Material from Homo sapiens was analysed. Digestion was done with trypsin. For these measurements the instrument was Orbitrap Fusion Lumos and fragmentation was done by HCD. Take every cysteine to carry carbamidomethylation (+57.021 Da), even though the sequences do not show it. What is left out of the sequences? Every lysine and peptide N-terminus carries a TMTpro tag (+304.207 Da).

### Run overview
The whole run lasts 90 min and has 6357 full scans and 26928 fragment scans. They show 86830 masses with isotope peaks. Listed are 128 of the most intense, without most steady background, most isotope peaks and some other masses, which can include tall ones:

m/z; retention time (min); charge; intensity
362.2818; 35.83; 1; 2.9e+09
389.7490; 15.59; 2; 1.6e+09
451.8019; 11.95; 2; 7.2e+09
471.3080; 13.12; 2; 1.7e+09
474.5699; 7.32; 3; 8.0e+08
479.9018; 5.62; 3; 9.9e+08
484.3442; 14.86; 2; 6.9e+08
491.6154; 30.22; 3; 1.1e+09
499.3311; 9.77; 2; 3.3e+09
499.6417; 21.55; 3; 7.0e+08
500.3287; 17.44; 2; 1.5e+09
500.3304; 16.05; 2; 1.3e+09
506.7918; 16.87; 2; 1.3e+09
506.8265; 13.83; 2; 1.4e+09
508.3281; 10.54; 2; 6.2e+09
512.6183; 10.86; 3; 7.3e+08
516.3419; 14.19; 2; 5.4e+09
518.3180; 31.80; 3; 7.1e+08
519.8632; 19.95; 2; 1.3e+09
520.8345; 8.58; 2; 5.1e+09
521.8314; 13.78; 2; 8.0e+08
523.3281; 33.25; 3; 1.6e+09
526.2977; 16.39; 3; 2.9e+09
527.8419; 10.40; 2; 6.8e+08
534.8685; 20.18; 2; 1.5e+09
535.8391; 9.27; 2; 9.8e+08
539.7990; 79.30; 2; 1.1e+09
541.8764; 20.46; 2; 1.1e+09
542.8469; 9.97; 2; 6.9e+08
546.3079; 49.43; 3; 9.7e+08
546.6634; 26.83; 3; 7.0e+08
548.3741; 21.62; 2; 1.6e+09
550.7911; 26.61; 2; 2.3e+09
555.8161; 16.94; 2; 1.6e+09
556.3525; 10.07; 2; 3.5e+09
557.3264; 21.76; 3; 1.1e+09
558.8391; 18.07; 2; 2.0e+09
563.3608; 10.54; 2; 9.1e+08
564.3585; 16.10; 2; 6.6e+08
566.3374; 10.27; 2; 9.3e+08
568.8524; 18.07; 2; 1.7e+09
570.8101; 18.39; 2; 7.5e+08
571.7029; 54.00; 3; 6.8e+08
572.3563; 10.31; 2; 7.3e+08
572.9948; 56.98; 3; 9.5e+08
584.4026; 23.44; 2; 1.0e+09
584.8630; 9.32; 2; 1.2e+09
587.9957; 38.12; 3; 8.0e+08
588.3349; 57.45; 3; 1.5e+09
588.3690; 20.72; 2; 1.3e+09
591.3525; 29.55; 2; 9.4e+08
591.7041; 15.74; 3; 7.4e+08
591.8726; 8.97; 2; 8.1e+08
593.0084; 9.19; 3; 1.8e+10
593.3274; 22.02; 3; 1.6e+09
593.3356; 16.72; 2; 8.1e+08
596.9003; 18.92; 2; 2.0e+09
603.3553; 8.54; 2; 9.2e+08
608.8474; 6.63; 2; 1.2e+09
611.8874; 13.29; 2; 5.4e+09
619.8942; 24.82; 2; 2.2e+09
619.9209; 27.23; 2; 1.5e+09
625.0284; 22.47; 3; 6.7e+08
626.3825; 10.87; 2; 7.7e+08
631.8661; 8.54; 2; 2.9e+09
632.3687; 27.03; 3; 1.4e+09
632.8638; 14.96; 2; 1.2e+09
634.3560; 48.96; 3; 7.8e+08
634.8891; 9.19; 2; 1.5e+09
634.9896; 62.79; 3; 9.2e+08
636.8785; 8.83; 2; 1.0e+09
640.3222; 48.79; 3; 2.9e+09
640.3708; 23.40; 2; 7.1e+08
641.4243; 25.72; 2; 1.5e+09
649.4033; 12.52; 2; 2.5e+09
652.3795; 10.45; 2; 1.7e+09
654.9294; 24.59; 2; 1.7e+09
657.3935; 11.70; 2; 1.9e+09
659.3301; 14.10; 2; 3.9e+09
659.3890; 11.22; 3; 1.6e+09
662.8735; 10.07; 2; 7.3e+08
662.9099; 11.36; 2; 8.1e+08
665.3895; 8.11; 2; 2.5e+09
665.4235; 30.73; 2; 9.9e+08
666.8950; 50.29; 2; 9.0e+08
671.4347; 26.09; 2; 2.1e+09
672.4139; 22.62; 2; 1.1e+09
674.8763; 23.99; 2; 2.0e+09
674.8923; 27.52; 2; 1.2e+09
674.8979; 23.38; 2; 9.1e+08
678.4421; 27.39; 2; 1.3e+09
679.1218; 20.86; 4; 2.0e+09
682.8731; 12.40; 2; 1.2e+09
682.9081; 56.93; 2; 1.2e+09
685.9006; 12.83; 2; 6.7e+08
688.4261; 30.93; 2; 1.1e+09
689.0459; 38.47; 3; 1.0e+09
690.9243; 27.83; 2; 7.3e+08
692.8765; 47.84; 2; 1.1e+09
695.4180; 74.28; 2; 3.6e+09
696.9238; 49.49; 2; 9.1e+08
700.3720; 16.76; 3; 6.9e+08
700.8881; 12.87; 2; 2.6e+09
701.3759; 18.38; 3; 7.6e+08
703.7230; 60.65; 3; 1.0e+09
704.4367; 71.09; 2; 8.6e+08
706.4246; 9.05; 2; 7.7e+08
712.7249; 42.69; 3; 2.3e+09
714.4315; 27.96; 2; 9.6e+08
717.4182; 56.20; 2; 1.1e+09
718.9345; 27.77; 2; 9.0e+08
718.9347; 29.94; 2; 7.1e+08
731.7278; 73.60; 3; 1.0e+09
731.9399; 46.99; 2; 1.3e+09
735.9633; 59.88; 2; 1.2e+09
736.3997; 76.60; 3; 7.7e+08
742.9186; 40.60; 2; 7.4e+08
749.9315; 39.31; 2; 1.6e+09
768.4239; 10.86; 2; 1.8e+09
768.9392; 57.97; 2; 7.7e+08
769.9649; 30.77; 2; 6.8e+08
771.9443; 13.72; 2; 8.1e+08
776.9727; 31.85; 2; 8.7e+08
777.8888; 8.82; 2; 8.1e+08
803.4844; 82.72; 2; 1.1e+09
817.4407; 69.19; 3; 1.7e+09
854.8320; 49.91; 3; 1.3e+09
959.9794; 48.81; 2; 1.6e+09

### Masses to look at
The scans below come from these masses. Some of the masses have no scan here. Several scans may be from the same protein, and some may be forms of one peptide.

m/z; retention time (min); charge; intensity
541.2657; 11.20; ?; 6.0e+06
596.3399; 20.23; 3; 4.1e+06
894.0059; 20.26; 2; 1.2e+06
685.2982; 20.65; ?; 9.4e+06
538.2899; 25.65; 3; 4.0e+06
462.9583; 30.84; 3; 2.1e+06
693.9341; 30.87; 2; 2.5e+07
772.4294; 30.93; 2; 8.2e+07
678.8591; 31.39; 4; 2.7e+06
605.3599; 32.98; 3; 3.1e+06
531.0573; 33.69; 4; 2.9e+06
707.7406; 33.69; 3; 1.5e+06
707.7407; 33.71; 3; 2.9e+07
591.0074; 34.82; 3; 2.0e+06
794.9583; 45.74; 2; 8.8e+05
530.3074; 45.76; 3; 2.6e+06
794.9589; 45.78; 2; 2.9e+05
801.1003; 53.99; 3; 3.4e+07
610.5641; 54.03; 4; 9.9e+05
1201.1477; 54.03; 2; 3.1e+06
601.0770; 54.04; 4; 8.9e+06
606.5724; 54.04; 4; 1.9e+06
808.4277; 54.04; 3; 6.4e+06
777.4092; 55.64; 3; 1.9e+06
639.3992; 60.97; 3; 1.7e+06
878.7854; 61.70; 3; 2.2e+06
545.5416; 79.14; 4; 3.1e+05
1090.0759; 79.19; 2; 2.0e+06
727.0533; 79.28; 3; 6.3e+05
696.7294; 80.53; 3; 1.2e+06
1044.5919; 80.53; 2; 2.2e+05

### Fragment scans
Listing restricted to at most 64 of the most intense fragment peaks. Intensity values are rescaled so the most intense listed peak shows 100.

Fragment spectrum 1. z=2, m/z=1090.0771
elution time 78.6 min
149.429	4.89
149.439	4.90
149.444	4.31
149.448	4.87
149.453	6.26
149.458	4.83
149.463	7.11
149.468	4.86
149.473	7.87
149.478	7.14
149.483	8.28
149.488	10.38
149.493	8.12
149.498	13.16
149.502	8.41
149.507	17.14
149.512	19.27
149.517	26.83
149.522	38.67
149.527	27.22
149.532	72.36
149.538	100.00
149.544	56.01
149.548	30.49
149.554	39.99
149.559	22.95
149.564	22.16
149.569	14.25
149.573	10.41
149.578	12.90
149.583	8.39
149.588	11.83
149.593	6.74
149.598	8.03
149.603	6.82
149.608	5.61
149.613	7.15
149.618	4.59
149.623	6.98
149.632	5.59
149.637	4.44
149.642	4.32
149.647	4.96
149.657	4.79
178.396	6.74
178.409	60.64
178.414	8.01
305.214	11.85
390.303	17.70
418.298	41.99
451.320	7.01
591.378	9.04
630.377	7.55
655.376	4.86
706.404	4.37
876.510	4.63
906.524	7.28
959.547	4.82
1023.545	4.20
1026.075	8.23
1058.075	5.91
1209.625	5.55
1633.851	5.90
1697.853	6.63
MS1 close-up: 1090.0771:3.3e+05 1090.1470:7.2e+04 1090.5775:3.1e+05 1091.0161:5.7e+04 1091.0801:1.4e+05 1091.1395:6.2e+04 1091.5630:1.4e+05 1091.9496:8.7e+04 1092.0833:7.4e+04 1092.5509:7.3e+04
Peptide call: IPDYLWM[Oxidation]GLDGM[Oxidation]K
Probability correct: 90%
Peaks accounted for:
451.320: y1
655.376: y3
418.298: b1
630.377: b3
906.524: b5
591.378: y3-CH4SO
706.404: y4-CH4SO
876.510: y6-CH4SO
1023.545: y7-CH4SO
1209.625: y8-CH4SO
1697.853: y12-CH4SO
390.303: a1
1058.075: p-CH4SO^2
305.214: tag ion

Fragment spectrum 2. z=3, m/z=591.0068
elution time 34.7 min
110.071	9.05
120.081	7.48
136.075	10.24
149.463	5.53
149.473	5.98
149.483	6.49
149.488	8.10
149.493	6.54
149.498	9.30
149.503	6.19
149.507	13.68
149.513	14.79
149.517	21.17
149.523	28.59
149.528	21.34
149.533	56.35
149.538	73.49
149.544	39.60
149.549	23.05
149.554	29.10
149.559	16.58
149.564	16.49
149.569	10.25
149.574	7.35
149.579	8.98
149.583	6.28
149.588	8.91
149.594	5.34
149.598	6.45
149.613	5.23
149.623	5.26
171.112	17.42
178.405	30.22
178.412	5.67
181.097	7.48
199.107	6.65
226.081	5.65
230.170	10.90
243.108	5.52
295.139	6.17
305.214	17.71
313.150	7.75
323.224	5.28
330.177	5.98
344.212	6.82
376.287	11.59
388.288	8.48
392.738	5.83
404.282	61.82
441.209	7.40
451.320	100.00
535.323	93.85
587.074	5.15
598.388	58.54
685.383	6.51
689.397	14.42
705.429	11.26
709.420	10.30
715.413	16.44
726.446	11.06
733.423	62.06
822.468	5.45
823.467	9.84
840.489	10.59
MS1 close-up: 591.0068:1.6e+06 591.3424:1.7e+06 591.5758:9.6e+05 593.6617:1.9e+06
Peptide call: VMPTPTNQFK
Probability correct: 99%
Peaks accounted for:
451.320: y1
598.388: y2
726.446: y3
840.489: y4
404.282: b1
535.323: b2
733.423: b4
709.420: y3-NH3
823.467: y4-NH3
715.413: b4-H2O
376.287: a1
705.429: a4
295.139: PTN-H2O internal
313.150: PTN internal
441.209: PTNQ internal
120.081: imm(F)
305.214: tag ion

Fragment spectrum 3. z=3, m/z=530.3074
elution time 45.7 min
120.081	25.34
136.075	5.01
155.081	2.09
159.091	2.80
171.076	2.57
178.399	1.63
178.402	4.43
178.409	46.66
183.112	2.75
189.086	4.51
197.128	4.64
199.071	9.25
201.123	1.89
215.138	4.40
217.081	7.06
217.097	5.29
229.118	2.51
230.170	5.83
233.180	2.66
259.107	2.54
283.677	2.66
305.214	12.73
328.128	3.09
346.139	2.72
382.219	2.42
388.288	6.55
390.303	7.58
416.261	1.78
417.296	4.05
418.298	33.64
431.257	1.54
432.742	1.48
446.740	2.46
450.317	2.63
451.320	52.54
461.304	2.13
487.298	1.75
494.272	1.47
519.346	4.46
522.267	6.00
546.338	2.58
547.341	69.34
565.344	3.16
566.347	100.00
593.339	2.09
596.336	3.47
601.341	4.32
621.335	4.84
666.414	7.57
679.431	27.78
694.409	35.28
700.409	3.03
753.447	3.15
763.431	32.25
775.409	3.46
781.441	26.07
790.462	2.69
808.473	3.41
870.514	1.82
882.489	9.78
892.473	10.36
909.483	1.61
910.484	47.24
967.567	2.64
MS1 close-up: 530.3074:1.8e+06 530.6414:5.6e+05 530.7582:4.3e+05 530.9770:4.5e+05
Peptide call: IEFSELDK
Probability correct: 99%
Peaks accounted for:
451.320: y1
566.347: y2
283.677: y2^2
679.431: y3
808.473: y4
418.298: b1
547.341: b2
694.409: b3
781.441: b4
910.484: b5
790.462: y4-H2O
763.431: b4-H2O
892.473: b5-H2O
390.303: a1
519.346: a2
666.414: a3
753.447: a4
882.489: a5
189.086: SE-CO internal
199.071: SE-H2O internal
201.123: LD-CO internal
217.081: SE internal
229.118: LD internal
120.081: imm(F)
305.214: tag ion

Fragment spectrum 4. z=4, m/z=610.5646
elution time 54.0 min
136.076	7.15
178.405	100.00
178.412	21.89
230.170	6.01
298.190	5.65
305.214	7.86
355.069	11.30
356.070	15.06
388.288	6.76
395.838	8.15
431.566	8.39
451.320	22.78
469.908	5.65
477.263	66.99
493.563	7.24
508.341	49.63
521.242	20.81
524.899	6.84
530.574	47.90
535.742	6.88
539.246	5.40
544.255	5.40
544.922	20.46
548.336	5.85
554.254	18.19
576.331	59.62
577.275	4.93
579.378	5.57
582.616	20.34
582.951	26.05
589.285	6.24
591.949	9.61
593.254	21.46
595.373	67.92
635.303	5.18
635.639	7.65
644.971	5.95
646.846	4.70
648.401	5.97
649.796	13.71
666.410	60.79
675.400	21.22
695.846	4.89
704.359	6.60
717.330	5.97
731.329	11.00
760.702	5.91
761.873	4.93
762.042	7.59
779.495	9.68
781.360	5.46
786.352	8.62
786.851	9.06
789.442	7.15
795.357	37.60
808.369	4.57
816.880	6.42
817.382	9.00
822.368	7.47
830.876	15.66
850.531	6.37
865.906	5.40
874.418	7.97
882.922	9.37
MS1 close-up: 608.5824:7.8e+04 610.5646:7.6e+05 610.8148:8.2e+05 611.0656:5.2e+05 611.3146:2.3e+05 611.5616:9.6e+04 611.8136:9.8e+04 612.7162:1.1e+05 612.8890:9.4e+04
Peptide call: GDVVNQDDLYQALASGK, carrying a calcium ion in place of two protons (+37.947 Da) at an undetermined site
Probability correct: 90%
Peaks accounted for:
451.320: y1
508.341: y2
595.373: y3
298.190: y3^2
666.410: y4
779.495: y5
850.531: y6
704.359: y10^2
761.873: y11^2
882.922: y13^2
477.263: b2
576.331: b3
675.400: b4
789.442: b5
648.401: y4-H2O
695.846: y10-NH3^2
817.382: y12-NH3^2
874.418: y13-NH3^2
548.336: a3
136.076: imm(Y)
305.214: tag ion

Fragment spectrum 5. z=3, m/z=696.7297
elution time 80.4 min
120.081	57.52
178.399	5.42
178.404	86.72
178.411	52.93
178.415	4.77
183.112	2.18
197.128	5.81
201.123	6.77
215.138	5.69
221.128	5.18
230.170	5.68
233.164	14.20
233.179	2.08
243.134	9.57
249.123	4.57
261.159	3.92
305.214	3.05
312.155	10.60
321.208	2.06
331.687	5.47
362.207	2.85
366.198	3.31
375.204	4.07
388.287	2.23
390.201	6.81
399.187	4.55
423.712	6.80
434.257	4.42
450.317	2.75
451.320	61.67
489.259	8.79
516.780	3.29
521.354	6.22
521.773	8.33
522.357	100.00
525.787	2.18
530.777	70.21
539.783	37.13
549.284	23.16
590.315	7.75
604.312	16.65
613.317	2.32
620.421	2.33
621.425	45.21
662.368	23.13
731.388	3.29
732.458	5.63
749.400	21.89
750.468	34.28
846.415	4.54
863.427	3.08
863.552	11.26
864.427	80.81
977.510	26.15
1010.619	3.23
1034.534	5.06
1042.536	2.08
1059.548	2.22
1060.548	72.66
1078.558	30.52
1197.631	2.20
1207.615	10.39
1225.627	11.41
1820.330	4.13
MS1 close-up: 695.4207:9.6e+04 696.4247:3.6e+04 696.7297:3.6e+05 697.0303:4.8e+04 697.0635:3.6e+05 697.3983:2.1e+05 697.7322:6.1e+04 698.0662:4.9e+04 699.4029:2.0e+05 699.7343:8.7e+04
Peptide call: EDLSDLTFLEVAK
Probability correct: 99%
Peaks accounted for:
451.320: y1
522.357: y2
621.425: y3
750.468: y4
863.552: y5
1010.619: y6
434.257: b1
549.284: b2
662.368: b3
749.400: b4
864.427: b5
977.510: b6
1078.558: b7
1225.627: b8
732.458: y4-H2O
731.388: b4-H2O
846.415: b5-H2O
1060.548: b7-H2O
1207.615: b8-H2O
1197.631: a8
183.112: LS-H2O internal
197.128: LT-H2O internal
201.123: LS internal
215.138: LT internal
221.128: TF-CO internal
233.164: FL-CO internal
243.134: LE internal
249.123: TF internal
261.159: FL internal
362.207: LTF internal
390.201: FLE internal
120.081: imm(F)
305.214: tag ion

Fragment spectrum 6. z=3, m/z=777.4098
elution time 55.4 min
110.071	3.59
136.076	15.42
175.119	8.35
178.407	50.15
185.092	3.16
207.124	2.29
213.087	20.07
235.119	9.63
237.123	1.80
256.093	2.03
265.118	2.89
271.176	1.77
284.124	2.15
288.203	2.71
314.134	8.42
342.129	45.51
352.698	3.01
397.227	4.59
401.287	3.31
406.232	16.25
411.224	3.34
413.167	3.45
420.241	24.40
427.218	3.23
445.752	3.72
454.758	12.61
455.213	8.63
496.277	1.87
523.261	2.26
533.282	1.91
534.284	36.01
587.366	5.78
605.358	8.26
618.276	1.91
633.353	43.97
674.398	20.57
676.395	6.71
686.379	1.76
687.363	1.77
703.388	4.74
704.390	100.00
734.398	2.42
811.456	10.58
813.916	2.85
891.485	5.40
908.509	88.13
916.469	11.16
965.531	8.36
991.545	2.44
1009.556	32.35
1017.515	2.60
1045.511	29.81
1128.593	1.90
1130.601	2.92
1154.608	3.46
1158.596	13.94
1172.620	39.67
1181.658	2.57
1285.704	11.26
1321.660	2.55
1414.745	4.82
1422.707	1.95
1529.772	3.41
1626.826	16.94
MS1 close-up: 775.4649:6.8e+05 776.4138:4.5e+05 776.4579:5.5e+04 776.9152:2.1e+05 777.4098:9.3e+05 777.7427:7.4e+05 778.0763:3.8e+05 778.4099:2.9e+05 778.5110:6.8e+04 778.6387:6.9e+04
Peptide call: N[Deamidated]NVAPDELYTPHSWLLR
Probability correct: 95%
Could also be: NN[Deamidated]VAPDELYTPHSWLLR (5%)
The peaks do not settle the modification site.
Peaks accounted for (first sequence):
175.119: y1
288.203: y2
401.287: y3
587.366: y4
674.398: y5
811.456: y6
406.232: y6^2
908.509: y7
454.758: y7^2
1009.556: y8
1172.620: y9
1285.704: y10
1414.745: y11
1529.772: y12
1626.826: y13
813.916: y13^2
420.241: b1
534.284: b2
633.353: b3
704.390: b4
916.469: b6
1045.511: b7
1158.596: b8
1321.660: b9
1422.707: b10
271.176: y2-NH3
397.227: y6-H2O^2
891.485: y7-NH3
445.752: y7-H2O^2
991.545: y8-H2O
496.277: y8-H2O^2
1154.608: y9-H2O
686.379: b4-H2O
687.363: b4-NH3
605.358: a3
676.395: a4
1017.515: a7
1130.601: a8
185.092: PD-CO internal
207.124: PH-CO internal
213.087: PD internal
235.119: PH internal
237.123: YT-CO internal
265.118: YT internal
284.124: APD internal
342.129: PDE internal
413.167: APDE internal
455.213: PDEL internal
618.276: PDELY internal
734.398: PHSWLL internal
110.071: imm(H)
136.076: imm(Y)

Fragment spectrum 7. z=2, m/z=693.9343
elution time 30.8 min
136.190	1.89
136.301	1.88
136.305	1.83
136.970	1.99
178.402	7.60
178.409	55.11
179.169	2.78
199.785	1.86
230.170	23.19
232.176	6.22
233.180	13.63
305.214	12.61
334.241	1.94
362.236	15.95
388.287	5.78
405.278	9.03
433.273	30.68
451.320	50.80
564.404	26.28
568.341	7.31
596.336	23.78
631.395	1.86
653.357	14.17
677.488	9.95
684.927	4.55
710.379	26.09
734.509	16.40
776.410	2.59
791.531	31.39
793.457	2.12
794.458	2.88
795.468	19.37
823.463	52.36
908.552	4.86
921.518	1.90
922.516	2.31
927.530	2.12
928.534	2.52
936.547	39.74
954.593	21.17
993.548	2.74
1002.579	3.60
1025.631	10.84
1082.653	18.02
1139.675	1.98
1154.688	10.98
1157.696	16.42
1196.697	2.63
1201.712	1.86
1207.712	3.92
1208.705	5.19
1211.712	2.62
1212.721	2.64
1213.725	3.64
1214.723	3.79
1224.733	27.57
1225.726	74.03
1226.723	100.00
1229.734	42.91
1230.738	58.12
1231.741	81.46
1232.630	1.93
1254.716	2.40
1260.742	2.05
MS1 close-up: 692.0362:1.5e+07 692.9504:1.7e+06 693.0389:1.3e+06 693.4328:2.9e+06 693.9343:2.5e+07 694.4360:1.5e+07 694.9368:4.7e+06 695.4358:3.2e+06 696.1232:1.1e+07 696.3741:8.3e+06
Peptide call: GAYGGLLK
Probability correct: 99%
Peaks accounted for:
451.320: y1
564.404: y2
677.488: y3
734.509: y4
791.531: y5
954.593: y6
1025.631: y7
362.236: b1
433.273: b2
596.336: b3
653.357: b4
710.379: b5
823.463: b6
936.547: b7
334.241: a1
405.278: a2
568.341: a3
795.468: a6
908.552: a7
684.927: p-H2O^2
305.214: tag ion

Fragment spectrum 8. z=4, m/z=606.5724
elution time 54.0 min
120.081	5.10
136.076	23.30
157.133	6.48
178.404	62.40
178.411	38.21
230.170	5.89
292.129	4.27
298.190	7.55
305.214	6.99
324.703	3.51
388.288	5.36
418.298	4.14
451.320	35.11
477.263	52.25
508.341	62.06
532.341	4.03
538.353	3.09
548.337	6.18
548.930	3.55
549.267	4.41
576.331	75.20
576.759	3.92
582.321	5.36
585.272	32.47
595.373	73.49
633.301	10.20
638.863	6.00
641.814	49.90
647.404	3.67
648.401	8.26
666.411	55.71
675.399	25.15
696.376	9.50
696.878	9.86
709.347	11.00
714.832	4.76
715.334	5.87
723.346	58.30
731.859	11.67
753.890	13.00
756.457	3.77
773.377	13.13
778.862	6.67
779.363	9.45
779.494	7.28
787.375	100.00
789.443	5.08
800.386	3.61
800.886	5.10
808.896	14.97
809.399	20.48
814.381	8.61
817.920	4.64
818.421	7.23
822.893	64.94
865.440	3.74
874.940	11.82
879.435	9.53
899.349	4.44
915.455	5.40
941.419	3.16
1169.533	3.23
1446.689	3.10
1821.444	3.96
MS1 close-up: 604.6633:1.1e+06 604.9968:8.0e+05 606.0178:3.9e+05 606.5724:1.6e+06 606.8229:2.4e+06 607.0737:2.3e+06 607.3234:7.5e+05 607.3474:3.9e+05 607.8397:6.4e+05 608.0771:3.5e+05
Compared with scan 4, the neutral mass is about 15.97 Da lighter. Recurring here: scan 4's b4, b5, y1, y2, y3, y3^2, y4 and y5. Moved by the same mass, divided by the ion's charge: scan 4's y10^2 to 696.376, y11^2 to 753.890, y13^2 to 874.940.
Peptide call: GDVVNQDDLYQALASGK, carrying a sodium ion in place of a proton (+21.982 Da) at an undetermined site
Probability correct: 90%
Peaks accounted for:
451.320: y1
508.341: y2
595.373: y3
298.190: y3^2
666.411: y4
779.494: y5
696.376: y10^2
753.890: y11^2
817.920: y12^2
874.940: y13^2
477.263: b2
576.331: b3
675.399: b4
789.443: b5
1169.533: b8
648.401: y4-H2O
324.703: y4-H2O^2
809.399: y12-NH3^2
548.337: a3
647.404: a4
292.129: YQ internal
136.076: imm(Y)
305.214: tag ion
696.878: y10^2 M+1
818.421: y12^2 M+1

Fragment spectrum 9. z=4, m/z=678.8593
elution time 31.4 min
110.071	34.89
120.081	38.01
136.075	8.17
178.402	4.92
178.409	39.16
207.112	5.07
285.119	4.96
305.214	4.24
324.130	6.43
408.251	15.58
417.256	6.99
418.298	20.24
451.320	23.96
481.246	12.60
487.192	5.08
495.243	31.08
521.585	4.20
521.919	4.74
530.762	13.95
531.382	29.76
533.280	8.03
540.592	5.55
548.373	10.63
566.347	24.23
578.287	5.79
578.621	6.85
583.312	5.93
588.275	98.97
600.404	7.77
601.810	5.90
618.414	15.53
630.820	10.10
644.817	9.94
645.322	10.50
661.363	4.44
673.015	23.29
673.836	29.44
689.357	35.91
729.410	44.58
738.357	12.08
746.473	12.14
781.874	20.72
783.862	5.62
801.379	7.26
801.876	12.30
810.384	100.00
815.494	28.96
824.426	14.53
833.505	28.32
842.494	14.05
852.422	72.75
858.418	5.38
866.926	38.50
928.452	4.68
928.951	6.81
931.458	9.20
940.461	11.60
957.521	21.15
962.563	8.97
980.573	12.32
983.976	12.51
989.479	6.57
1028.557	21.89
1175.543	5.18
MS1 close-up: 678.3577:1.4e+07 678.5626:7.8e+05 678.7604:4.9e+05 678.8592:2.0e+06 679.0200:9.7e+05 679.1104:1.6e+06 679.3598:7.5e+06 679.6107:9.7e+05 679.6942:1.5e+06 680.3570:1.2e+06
Peptide call: LLSQSFLGSEGSHGRPGGPGPGTGR
Probability correct: 99%
Peaks accounted for:
533.280: y12^2
601.810: y13^2
645.322: y14^2
673.836: y15^2
738.357: y16^2
781.874: y17^2
521.585: y17^3
810.384: y18^2
540.592: y18^3
866.926: y19^2
578.287: y19^3
940.461: y20^2
983.976: y21^2
418.298: b1
531.382: b2
618.414: b3
746.473: b4
833.505: b5
980.573: b6
801.379: y18-H2O^2
801.876: y18-NH3^2
858.418: y19-NH3^2
931.458: y20-H2O^2
600.404: b3-H2O
815.494: b5-H2O
962.563: b6-H2O
110.071: imm(H)
120.081: imm(F)
305.214: tag ion
521.919: y17^3 M+1
578.621: y19^3 M+1

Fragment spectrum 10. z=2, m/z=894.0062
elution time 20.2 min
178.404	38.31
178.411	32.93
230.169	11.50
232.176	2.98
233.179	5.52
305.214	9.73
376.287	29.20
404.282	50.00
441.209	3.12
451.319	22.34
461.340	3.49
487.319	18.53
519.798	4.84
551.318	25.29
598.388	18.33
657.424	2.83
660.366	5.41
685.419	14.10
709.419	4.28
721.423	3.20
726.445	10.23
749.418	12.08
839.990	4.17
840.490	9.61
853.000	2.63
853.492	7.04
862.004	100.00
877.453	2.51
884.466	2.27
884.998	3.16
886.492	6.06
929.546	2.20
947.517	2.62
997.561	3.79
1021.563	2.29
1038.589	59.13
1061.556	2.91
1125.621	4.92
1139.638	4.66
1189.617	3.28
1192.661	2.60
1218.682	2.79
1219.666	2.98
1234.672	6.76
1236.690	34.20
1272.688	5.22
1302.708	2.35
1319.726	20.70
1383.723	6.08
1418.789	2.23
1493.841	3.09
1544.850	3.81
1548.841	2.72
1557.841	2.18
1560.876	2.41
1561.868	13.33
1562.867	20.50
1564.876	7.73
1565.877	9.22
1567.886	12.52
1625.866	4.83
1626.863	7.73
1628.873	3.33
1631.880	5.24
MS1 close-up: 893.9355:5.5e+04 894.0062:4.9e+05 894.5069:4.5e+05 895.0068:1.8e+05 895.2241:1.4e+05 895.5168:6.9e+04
Relative to scan 2, this peptide measures about 16.00 Da heavier. Recurring here: scan 2's b1, y1, y2, y3 and y4. Moved by the same mass: that scan's b2 to 551.318, b4 to 749.418.
Peptide call: VM[Oxidation]PTPTNQFK
Probability correct: 99%
Peaks accounted for:
451.319: y1
598.388: y2
726.445: y3
840.490: y4
1038.589: y6
519.798: y6^2
1139.638: y7
1236.690: y8
1383.723: y9
404.282: b1
551.318: b2
749.418: b4
947.517: b6
1061.556: b7
1189.617: b8
709.419: y3-NH3
1021.563: y6-NH3
1218.682: y8-H2O
1219.666: y8-NH3
1319.726: y9-CH4SO
487.319: b2-CH4SO
685.419: b4-CH4SO
997.561: b7-CH4SO
1125.621: b8-CH4SO
1272.688: b9-CH4SO
376.287: a1
721.423: a4
862.004: p-CH4SO^2
884.998: p-H2O^2
441.209: PTNQ internal
305.214: tag ion

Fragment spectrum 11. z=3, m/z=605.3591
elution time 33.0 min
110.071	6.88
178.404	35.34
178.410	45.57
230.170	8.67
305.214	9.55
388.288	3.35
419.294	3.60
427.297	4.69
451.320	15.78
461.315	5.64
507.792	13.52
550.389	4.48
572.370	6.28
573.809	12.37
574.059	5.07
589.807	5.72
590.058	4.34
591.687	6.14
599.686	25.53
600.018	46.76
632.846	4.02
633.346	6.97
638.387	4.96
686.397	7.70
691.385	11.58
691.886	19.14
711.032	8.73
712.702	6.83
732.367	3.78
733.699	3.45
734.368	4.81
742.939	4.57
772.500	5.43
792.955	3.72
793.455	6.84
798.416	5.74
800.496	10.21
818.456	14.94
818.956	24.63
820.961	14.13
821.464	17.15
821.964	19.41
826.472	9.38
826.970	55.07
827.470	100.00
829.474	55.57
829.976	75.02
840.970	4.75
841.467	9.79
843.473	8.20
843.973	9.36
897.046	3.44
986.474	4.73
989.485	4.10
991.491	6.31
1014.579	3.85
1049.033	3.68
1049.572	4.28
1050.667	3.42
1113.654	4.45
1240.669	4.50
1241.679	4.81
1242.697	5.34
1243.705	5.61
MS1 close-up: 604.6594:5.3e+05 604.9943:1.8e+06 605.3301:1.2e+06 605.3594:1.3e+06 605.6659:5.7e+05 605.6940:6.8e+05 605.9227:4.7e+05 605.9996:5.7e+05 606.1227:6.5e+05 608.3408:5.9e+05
Peptide call: RLPEAIEEVK with a sodium ion in place of a proton (+21.982 Da); the site is not settled
Probability correct: 40%
Peaks accounted for:
451.320: y1
550.389: y2
1014.579: y6
507.792: y6^2
1240.669: y8
461.315: b1
800.496: b4
1113.654: b7
632.846: b8^2
772.500: a4
599.686: p-NH3^3
305.214: tag ion
600.018: p-NH3^3 M+1
1241.679: y8 M+1

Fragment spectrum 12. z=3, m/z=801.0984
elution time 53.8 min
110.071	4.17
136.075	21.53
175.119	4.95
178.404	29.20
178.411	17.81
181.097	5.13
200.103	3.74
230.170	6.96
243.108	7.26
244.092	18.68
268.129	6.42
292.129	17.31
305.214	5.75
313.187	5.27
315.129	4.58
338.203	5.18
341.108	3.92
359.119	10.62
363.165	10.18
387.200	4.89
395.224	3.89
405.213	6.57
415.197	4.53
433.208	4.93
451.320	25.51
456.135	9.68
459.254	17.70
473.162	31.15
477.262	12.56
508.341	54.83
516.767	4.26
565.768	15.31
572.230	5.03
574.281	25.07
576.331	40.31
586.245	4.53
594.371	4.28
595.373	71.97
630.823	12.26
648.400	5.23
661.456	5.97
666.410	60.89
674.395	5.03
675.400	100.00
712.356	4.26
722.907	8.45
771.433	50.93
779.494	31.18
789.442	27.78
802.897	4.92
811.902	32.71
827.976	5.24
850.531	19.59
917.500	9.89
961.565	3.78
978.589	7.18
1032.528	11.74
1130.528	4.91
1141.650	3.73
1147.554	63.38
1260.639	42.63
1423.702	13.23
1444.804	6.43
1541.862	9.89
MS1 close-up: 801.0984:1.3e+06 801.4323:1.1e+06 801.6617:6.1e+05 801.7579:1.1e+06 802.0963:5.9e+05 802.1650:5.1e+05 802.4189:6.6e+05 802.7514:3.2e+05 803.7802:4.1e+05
Against scan 8, this peptide measures about 21.99 Da lighter. Recurring here: scan 8's b3, b4, b5, y1, y2, y3, y4 and y5. Shifted by that mass: that scan's b8 to 1147.554.
Peptide call: GDVVNQDDLYQALASGK
Probability correct: 99%
Peaks accounted for:
451.320: y1
508.341: y2
595.373: y3
666.410: y4
779.494: y5
850.531: y6
978.589: y7
1141.650: y8
477.262: b2
576.331: b3
675.400: b4
789.442: b5
917.500: b6
1032.528: b7
1147.554: b8
1260.639: b9
1423.702: b10
648.400: y4-H2O
961.565: y7-NH3
459.254: b2-H2O
771.433: b5-H2O
1130.528: b8-NH3
200.103: QA internal
243.108: NQ internal
244.092: QD internal
292.129: YQ internal
313.187: VVN internal
359.119: QDD internal
363.165: YQA internal
405.213: LYQ internal
473.162: NQDD internal
136.075: imm(Y)
305.214: tag ion

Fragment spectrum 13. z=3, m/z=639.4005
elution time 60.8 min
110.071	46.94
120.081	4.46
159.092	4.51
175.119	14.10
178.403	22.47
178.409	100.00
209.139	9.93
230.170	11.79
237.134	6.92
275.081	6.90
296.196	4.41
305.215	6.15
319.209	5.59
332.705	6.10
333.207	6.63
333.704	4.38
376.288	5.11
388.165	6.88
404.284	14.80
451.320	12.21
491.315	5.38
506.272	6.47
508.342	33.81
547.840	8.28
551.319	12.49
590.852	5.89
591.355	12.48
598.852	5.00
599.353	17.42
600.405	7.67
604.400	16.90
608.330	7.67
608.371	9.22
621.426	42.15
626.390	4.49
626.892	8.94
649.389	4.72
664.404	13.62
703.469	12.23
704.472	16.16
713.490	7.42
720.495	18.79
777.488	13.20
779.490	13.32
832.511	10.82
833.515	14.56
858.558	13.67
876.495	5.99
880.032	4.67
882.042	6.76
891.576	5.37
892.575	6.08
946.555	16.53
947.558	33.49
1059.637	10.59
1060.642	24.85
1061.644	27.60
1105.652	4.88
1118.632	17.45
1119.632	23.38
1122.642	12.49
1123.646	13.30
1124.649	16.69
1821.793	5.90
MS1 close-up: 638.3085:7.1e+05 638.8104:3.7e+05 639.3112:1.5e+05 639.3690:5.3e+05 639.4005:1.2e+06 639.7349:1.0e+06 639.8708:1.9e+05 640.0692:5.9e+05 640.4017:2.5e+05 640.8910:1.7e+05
Peptide call: VSLVENIHVLGK
Probability correct: 99%
Peaks accounted for:
451.320: y1
508.342: y2
621.426: y3
720.495: y4
404.284: b1
491.315: b2
604.400: b3
703.469: b4
832.511: b5
946.555: b6
1059.637: b7
598.852: b8^2
376.288: a1
110.071: imm(H)
305.215: tag ion

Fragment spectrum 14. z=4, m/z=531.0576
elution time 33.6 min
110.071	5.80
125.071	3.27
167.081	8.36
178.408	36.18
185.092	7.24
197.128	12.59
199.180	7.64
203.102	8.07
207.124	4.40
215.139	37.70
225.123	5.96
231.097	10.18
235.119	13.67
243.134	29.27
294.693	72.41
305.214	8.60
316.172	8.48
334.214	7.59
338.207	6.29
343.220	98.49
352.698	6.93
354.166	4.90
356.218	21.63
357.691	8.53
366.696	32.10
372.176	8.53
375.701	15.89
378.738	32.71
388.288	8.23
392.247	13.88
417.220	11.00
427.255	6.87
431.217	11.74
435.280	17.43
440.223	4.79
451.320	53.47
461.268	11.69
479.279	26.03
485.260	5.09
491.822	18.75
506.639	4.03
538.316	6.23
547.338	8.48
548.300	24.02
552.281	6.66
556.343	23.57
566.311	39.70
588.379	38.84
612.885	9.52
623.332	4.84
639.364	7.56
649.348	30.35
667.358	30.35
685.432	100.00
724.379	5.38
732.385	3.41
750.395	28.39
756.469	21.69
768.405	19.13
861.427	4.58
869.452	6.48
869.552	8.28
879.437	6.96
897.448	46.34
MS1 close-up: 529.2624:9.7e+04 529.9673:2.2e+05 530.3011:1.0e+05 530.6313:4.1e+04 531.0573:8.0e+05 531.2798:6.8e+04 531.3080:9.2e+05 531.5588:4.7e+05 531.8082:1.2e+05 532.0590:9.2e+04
Peptide call: SSSTTEIEIIAPHK
Probability correct: 99%
Peaks accounted for:
451.320: y1
588.379: y2
294.693: y2^2
685.432: y3
343.220: y3^2
756.469: y4
378.738: y4^2
869.552: y5
435.280: y5^2
491.822: y6^2
556.343: y7^2
612.885: y8^2
392.247: b1
479.279: b2
566.311: b3
667.358: b4
768.405: b5
897.448: b6
547.338: y7-H2O^2
461.268: b2-H2O
548.300: b3-H2O
649.348: b4-H2O
750.395: b5-H2O
879.437: b6-H2O
538.316: a3
639.364: a4
869.452: a6
185.092: TT-H2O internal
203.102: TT internal
207.124: PH-CO internal
215.139: EI-CO internal
225.123: EI-H2O internal
231.097: TE internal
235.119: PH internal
243.134: EI internal
338.207: IEI-H2O internal
354.166: EIE-H2O internal
356.218: IEI internal
372.176: EIE internal
427.255: EIIA internal
485.260: EIEI internal
110.071: imm(H)
305.214: tag ion

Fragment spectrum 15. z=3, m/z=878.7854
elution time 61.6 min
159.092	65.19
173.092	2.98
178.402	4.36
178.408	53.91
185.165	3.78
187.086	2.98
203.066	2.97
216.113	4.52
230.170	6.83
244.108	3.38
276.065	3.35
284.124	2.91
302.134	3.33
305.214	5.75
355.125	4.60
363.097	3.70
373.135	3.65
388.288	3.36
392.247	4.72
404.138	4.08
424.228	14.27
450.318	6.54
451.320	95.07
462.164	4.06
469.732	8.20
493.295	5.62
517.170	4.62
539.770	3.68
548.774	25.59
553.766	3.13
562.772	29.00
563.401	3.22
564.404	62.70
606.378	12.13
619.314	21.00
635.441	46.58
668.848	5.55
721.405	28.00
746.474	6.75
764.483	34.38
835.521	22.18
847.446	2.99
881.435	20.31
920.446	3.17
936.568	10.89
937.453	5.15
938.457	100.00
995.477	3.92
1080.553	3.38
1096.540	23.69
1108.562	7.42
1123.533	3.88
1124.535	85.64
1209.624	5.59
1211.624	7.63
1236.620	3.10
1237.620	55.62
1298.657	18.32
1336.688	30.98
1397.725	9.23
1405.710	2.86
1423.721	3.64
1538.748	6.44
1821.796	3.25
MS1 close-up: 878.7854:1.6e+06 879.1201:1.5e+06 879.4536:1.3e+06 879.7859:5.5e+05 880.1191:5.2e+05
Peptide call: STLDCGWIVSDCTAEALK
Probability correct: 99%
Peaks accounted for:
451.320: y1
564.404: y2
635.441: y3
764.483: y4
835.521: y5
936.568: y6
1211.624: y8
1298.657: y9
1397.725: y10
392.247: b1
493.295: b2
606.378: b3
721.405: b4
881.435: b5
938.457: b6
1124.535: b7
1237.620: b8
1336.688: b9
1423.721: b10
1538.748: b11
746.474: y4-H2O
920.446: b6-H2O
1405.710: b10-H2O
1096.540: a7
1209.624: a8
173.092: TA internal
203.066: SD internal
216.113: GW-CO internal
244.108: GW internal
276.065: DC internal
284.124: VSD-H2O internal
302.134: VSD internal
363.097: SDC internal
404.138: CGW internal
462.164: VSDC internal
159.092: imm(W)
305.214: tag ion

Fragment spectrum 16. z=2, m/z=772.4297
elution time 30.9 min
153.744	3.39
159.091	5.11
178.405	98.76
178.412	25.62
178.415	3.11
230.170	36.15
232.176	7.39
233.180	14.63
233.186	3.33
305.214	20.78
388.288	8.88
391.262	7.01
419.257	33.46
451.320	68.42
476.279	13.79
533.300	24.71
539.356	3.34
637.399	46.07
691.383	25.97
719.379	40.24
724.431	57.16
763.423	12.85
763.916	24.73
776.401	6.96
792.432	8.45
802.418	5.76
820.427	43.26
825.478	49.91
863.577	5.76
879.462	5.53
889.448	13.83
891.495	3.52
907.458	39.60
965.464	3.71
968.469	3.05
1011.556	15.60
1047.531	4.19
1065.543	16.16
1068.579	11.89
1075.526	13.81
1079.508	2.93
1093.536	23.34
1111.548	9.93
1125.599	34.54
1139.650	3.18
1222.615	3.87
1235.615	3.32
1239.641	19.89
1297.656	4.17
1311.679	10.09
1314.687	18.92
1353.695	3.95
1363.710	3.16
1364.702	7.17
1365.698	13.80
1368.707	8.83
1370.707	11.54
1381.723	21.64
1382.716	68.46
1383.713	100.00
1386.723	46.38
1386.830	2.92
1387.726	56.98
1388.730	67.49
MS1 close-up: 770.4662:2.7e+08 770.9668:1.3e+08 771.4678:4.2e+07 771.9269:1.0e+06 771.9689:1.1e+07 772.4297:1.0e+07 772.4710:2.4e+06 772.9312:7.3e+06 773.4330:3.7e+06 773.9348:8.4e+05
Peptide call: NGGWTSWK
Probability correct: 99%
Peaks accounted for:
451.320: y1
637.399: y2
724.431: y3
825.478: y4
1011.556: y5
1068.579: y6
1125.599: y7
419.257: b1
476.279: b2
533.300: b3
719.379: b4
820.427: b5
907.458: b6
1093.536: b7
802.418: b5-H2O
889.448: b6-H2O
1075.526: b7-H2O
391.262: a1
691.383: a4
792.432: a5
879.462: a6
1065.543: a7
763.423: p-H2O^2
763.916: p-NH3^2
159.091: imm(W)
305.214: tag ion

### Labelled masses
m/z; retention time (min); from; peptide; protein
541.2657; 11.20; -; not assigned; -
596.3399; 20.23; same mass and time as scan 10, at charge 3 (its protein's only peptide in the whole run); VM[Oxidation]PTPTNQFK; GTSE1 (rests on one peptide)
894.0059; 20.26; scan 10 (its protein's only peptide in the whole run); VM[Oxidation]PTPTNQFK; GTSE1 (rests on one peptide)
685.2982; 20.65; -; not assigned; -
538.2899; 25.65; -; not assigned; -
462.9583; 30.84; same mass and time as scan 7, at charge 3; GAYGGLLK; ACAA2
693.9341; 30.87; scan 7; GAYGGLLK; ACAA2
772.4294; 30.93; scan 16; NGGWTSWK; GRHPR
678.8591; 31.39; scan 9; LLSQSFLGSEGSHGRPGGPGPGTGR; KCNH6
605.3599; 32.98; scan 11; RLPEAIEEVK + a sodium ion in place of a proton (+21.982 Da) (site open) (only a guess); GRHPR, if the peptide is right
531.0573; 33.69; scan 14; SSSTTEIEIIAPHK; KCNH6
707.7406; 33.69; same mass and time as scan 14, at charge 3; SSSTTEIEIIAPHK; KCNH6
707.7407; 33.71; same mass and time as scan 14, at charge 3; SSSTTEIEIIAPHK; KCNH6
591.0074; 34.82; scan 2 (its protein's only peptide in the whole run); VMPTPTNQFK; GTSE1 (rests on one peptide)
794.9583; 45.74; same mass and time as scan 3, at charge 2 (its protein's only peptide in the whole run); IEFSELDK; PMM1 (rests on one peptide)
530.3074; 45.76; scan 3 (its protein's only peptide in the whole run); IEFSELDK; PMM1 (rests on one peptide)
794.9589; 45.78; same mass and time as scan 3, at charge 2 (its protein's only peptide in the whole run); IEFSELDK; PMM1 (rests on one peptide)
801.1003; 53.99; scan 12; GDVVNQDDLYQALASGK; GRHPR
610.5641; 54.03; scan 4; GDVVNQDDLYQALASGK and a calcium ion in place of two protons (+37.947 Da), position not fixed by the fragments; GRHPR
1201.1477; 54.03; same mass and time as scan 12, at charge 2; GDVVNQDDLYQALASGK; GRHPR
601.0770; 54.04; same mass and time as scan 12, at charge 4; GDVVNQDDLYQALASGK; GRHPR
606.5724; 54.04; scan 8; GDVVNQDDLYQALASGK plus a sodium ion in place of a proton (+21.982 Da), site not determined; GRHPR
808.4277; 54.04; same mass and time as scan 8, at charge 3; GDVVNQDDLYQALASGK + a sodium ion in place of a proton (+21.982 Da) (site open); GRHPR
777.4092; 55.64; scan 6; N[Deamidated]NVAPDELYTPHSWLLR (site uncertain); LSS
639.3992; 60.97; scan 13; VSLVENIHVLGK; BRCA2
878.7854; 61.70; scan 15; STLDCGWIVSDCTAEALK; LSS
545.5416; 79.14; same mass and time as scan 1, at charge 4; IPDYLWM[Oxidation]GLDGM[Oxidation]K; LSS
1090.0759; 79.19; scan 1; IPDYLWM[Oxidation]GLDGM[Oxidation]K; LSS
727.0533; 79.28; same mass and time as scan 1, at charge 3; IPDYLWM[Oxidation]GLDGM[Oxidation]K; LSS
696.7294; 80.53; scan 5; EDLSDLTFLEVAK; BRCA2
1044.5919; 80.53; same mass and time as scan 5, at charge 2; EDLSDLTFLEVAK; BRCA2

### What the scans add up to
- Scans 1, 6 and 15: 3 peptides of Lanosterol synthase (LSS, P48449). These scans cover residues 278-294, 365-377 and 445-462 of its 732 residues.
- Scans 4, 8, 12 and 16: 2 peptides of Glyoxylate reductase/hydroxypyruvate reductase (GRHPR, Q9UBQ7). These scans cover residues 135-142 and 246-262 of its 328 residues. Scan 11 may belong here too.
- Scans 5 and 13: 2 peptides of Breast cancer type 2 susceptibility protein (BRCA2, P51587). These scans cover residues 1382-1394 and 2171-2182 of its 3418 residues.
- Scans 9 and 14: 2 peptides of Voltage-gated inwardly rectifying potassium channel KCNH6 (KCNH6, Q9H252). These scans cover residues 148-172 and 198-211 of its 958 residues.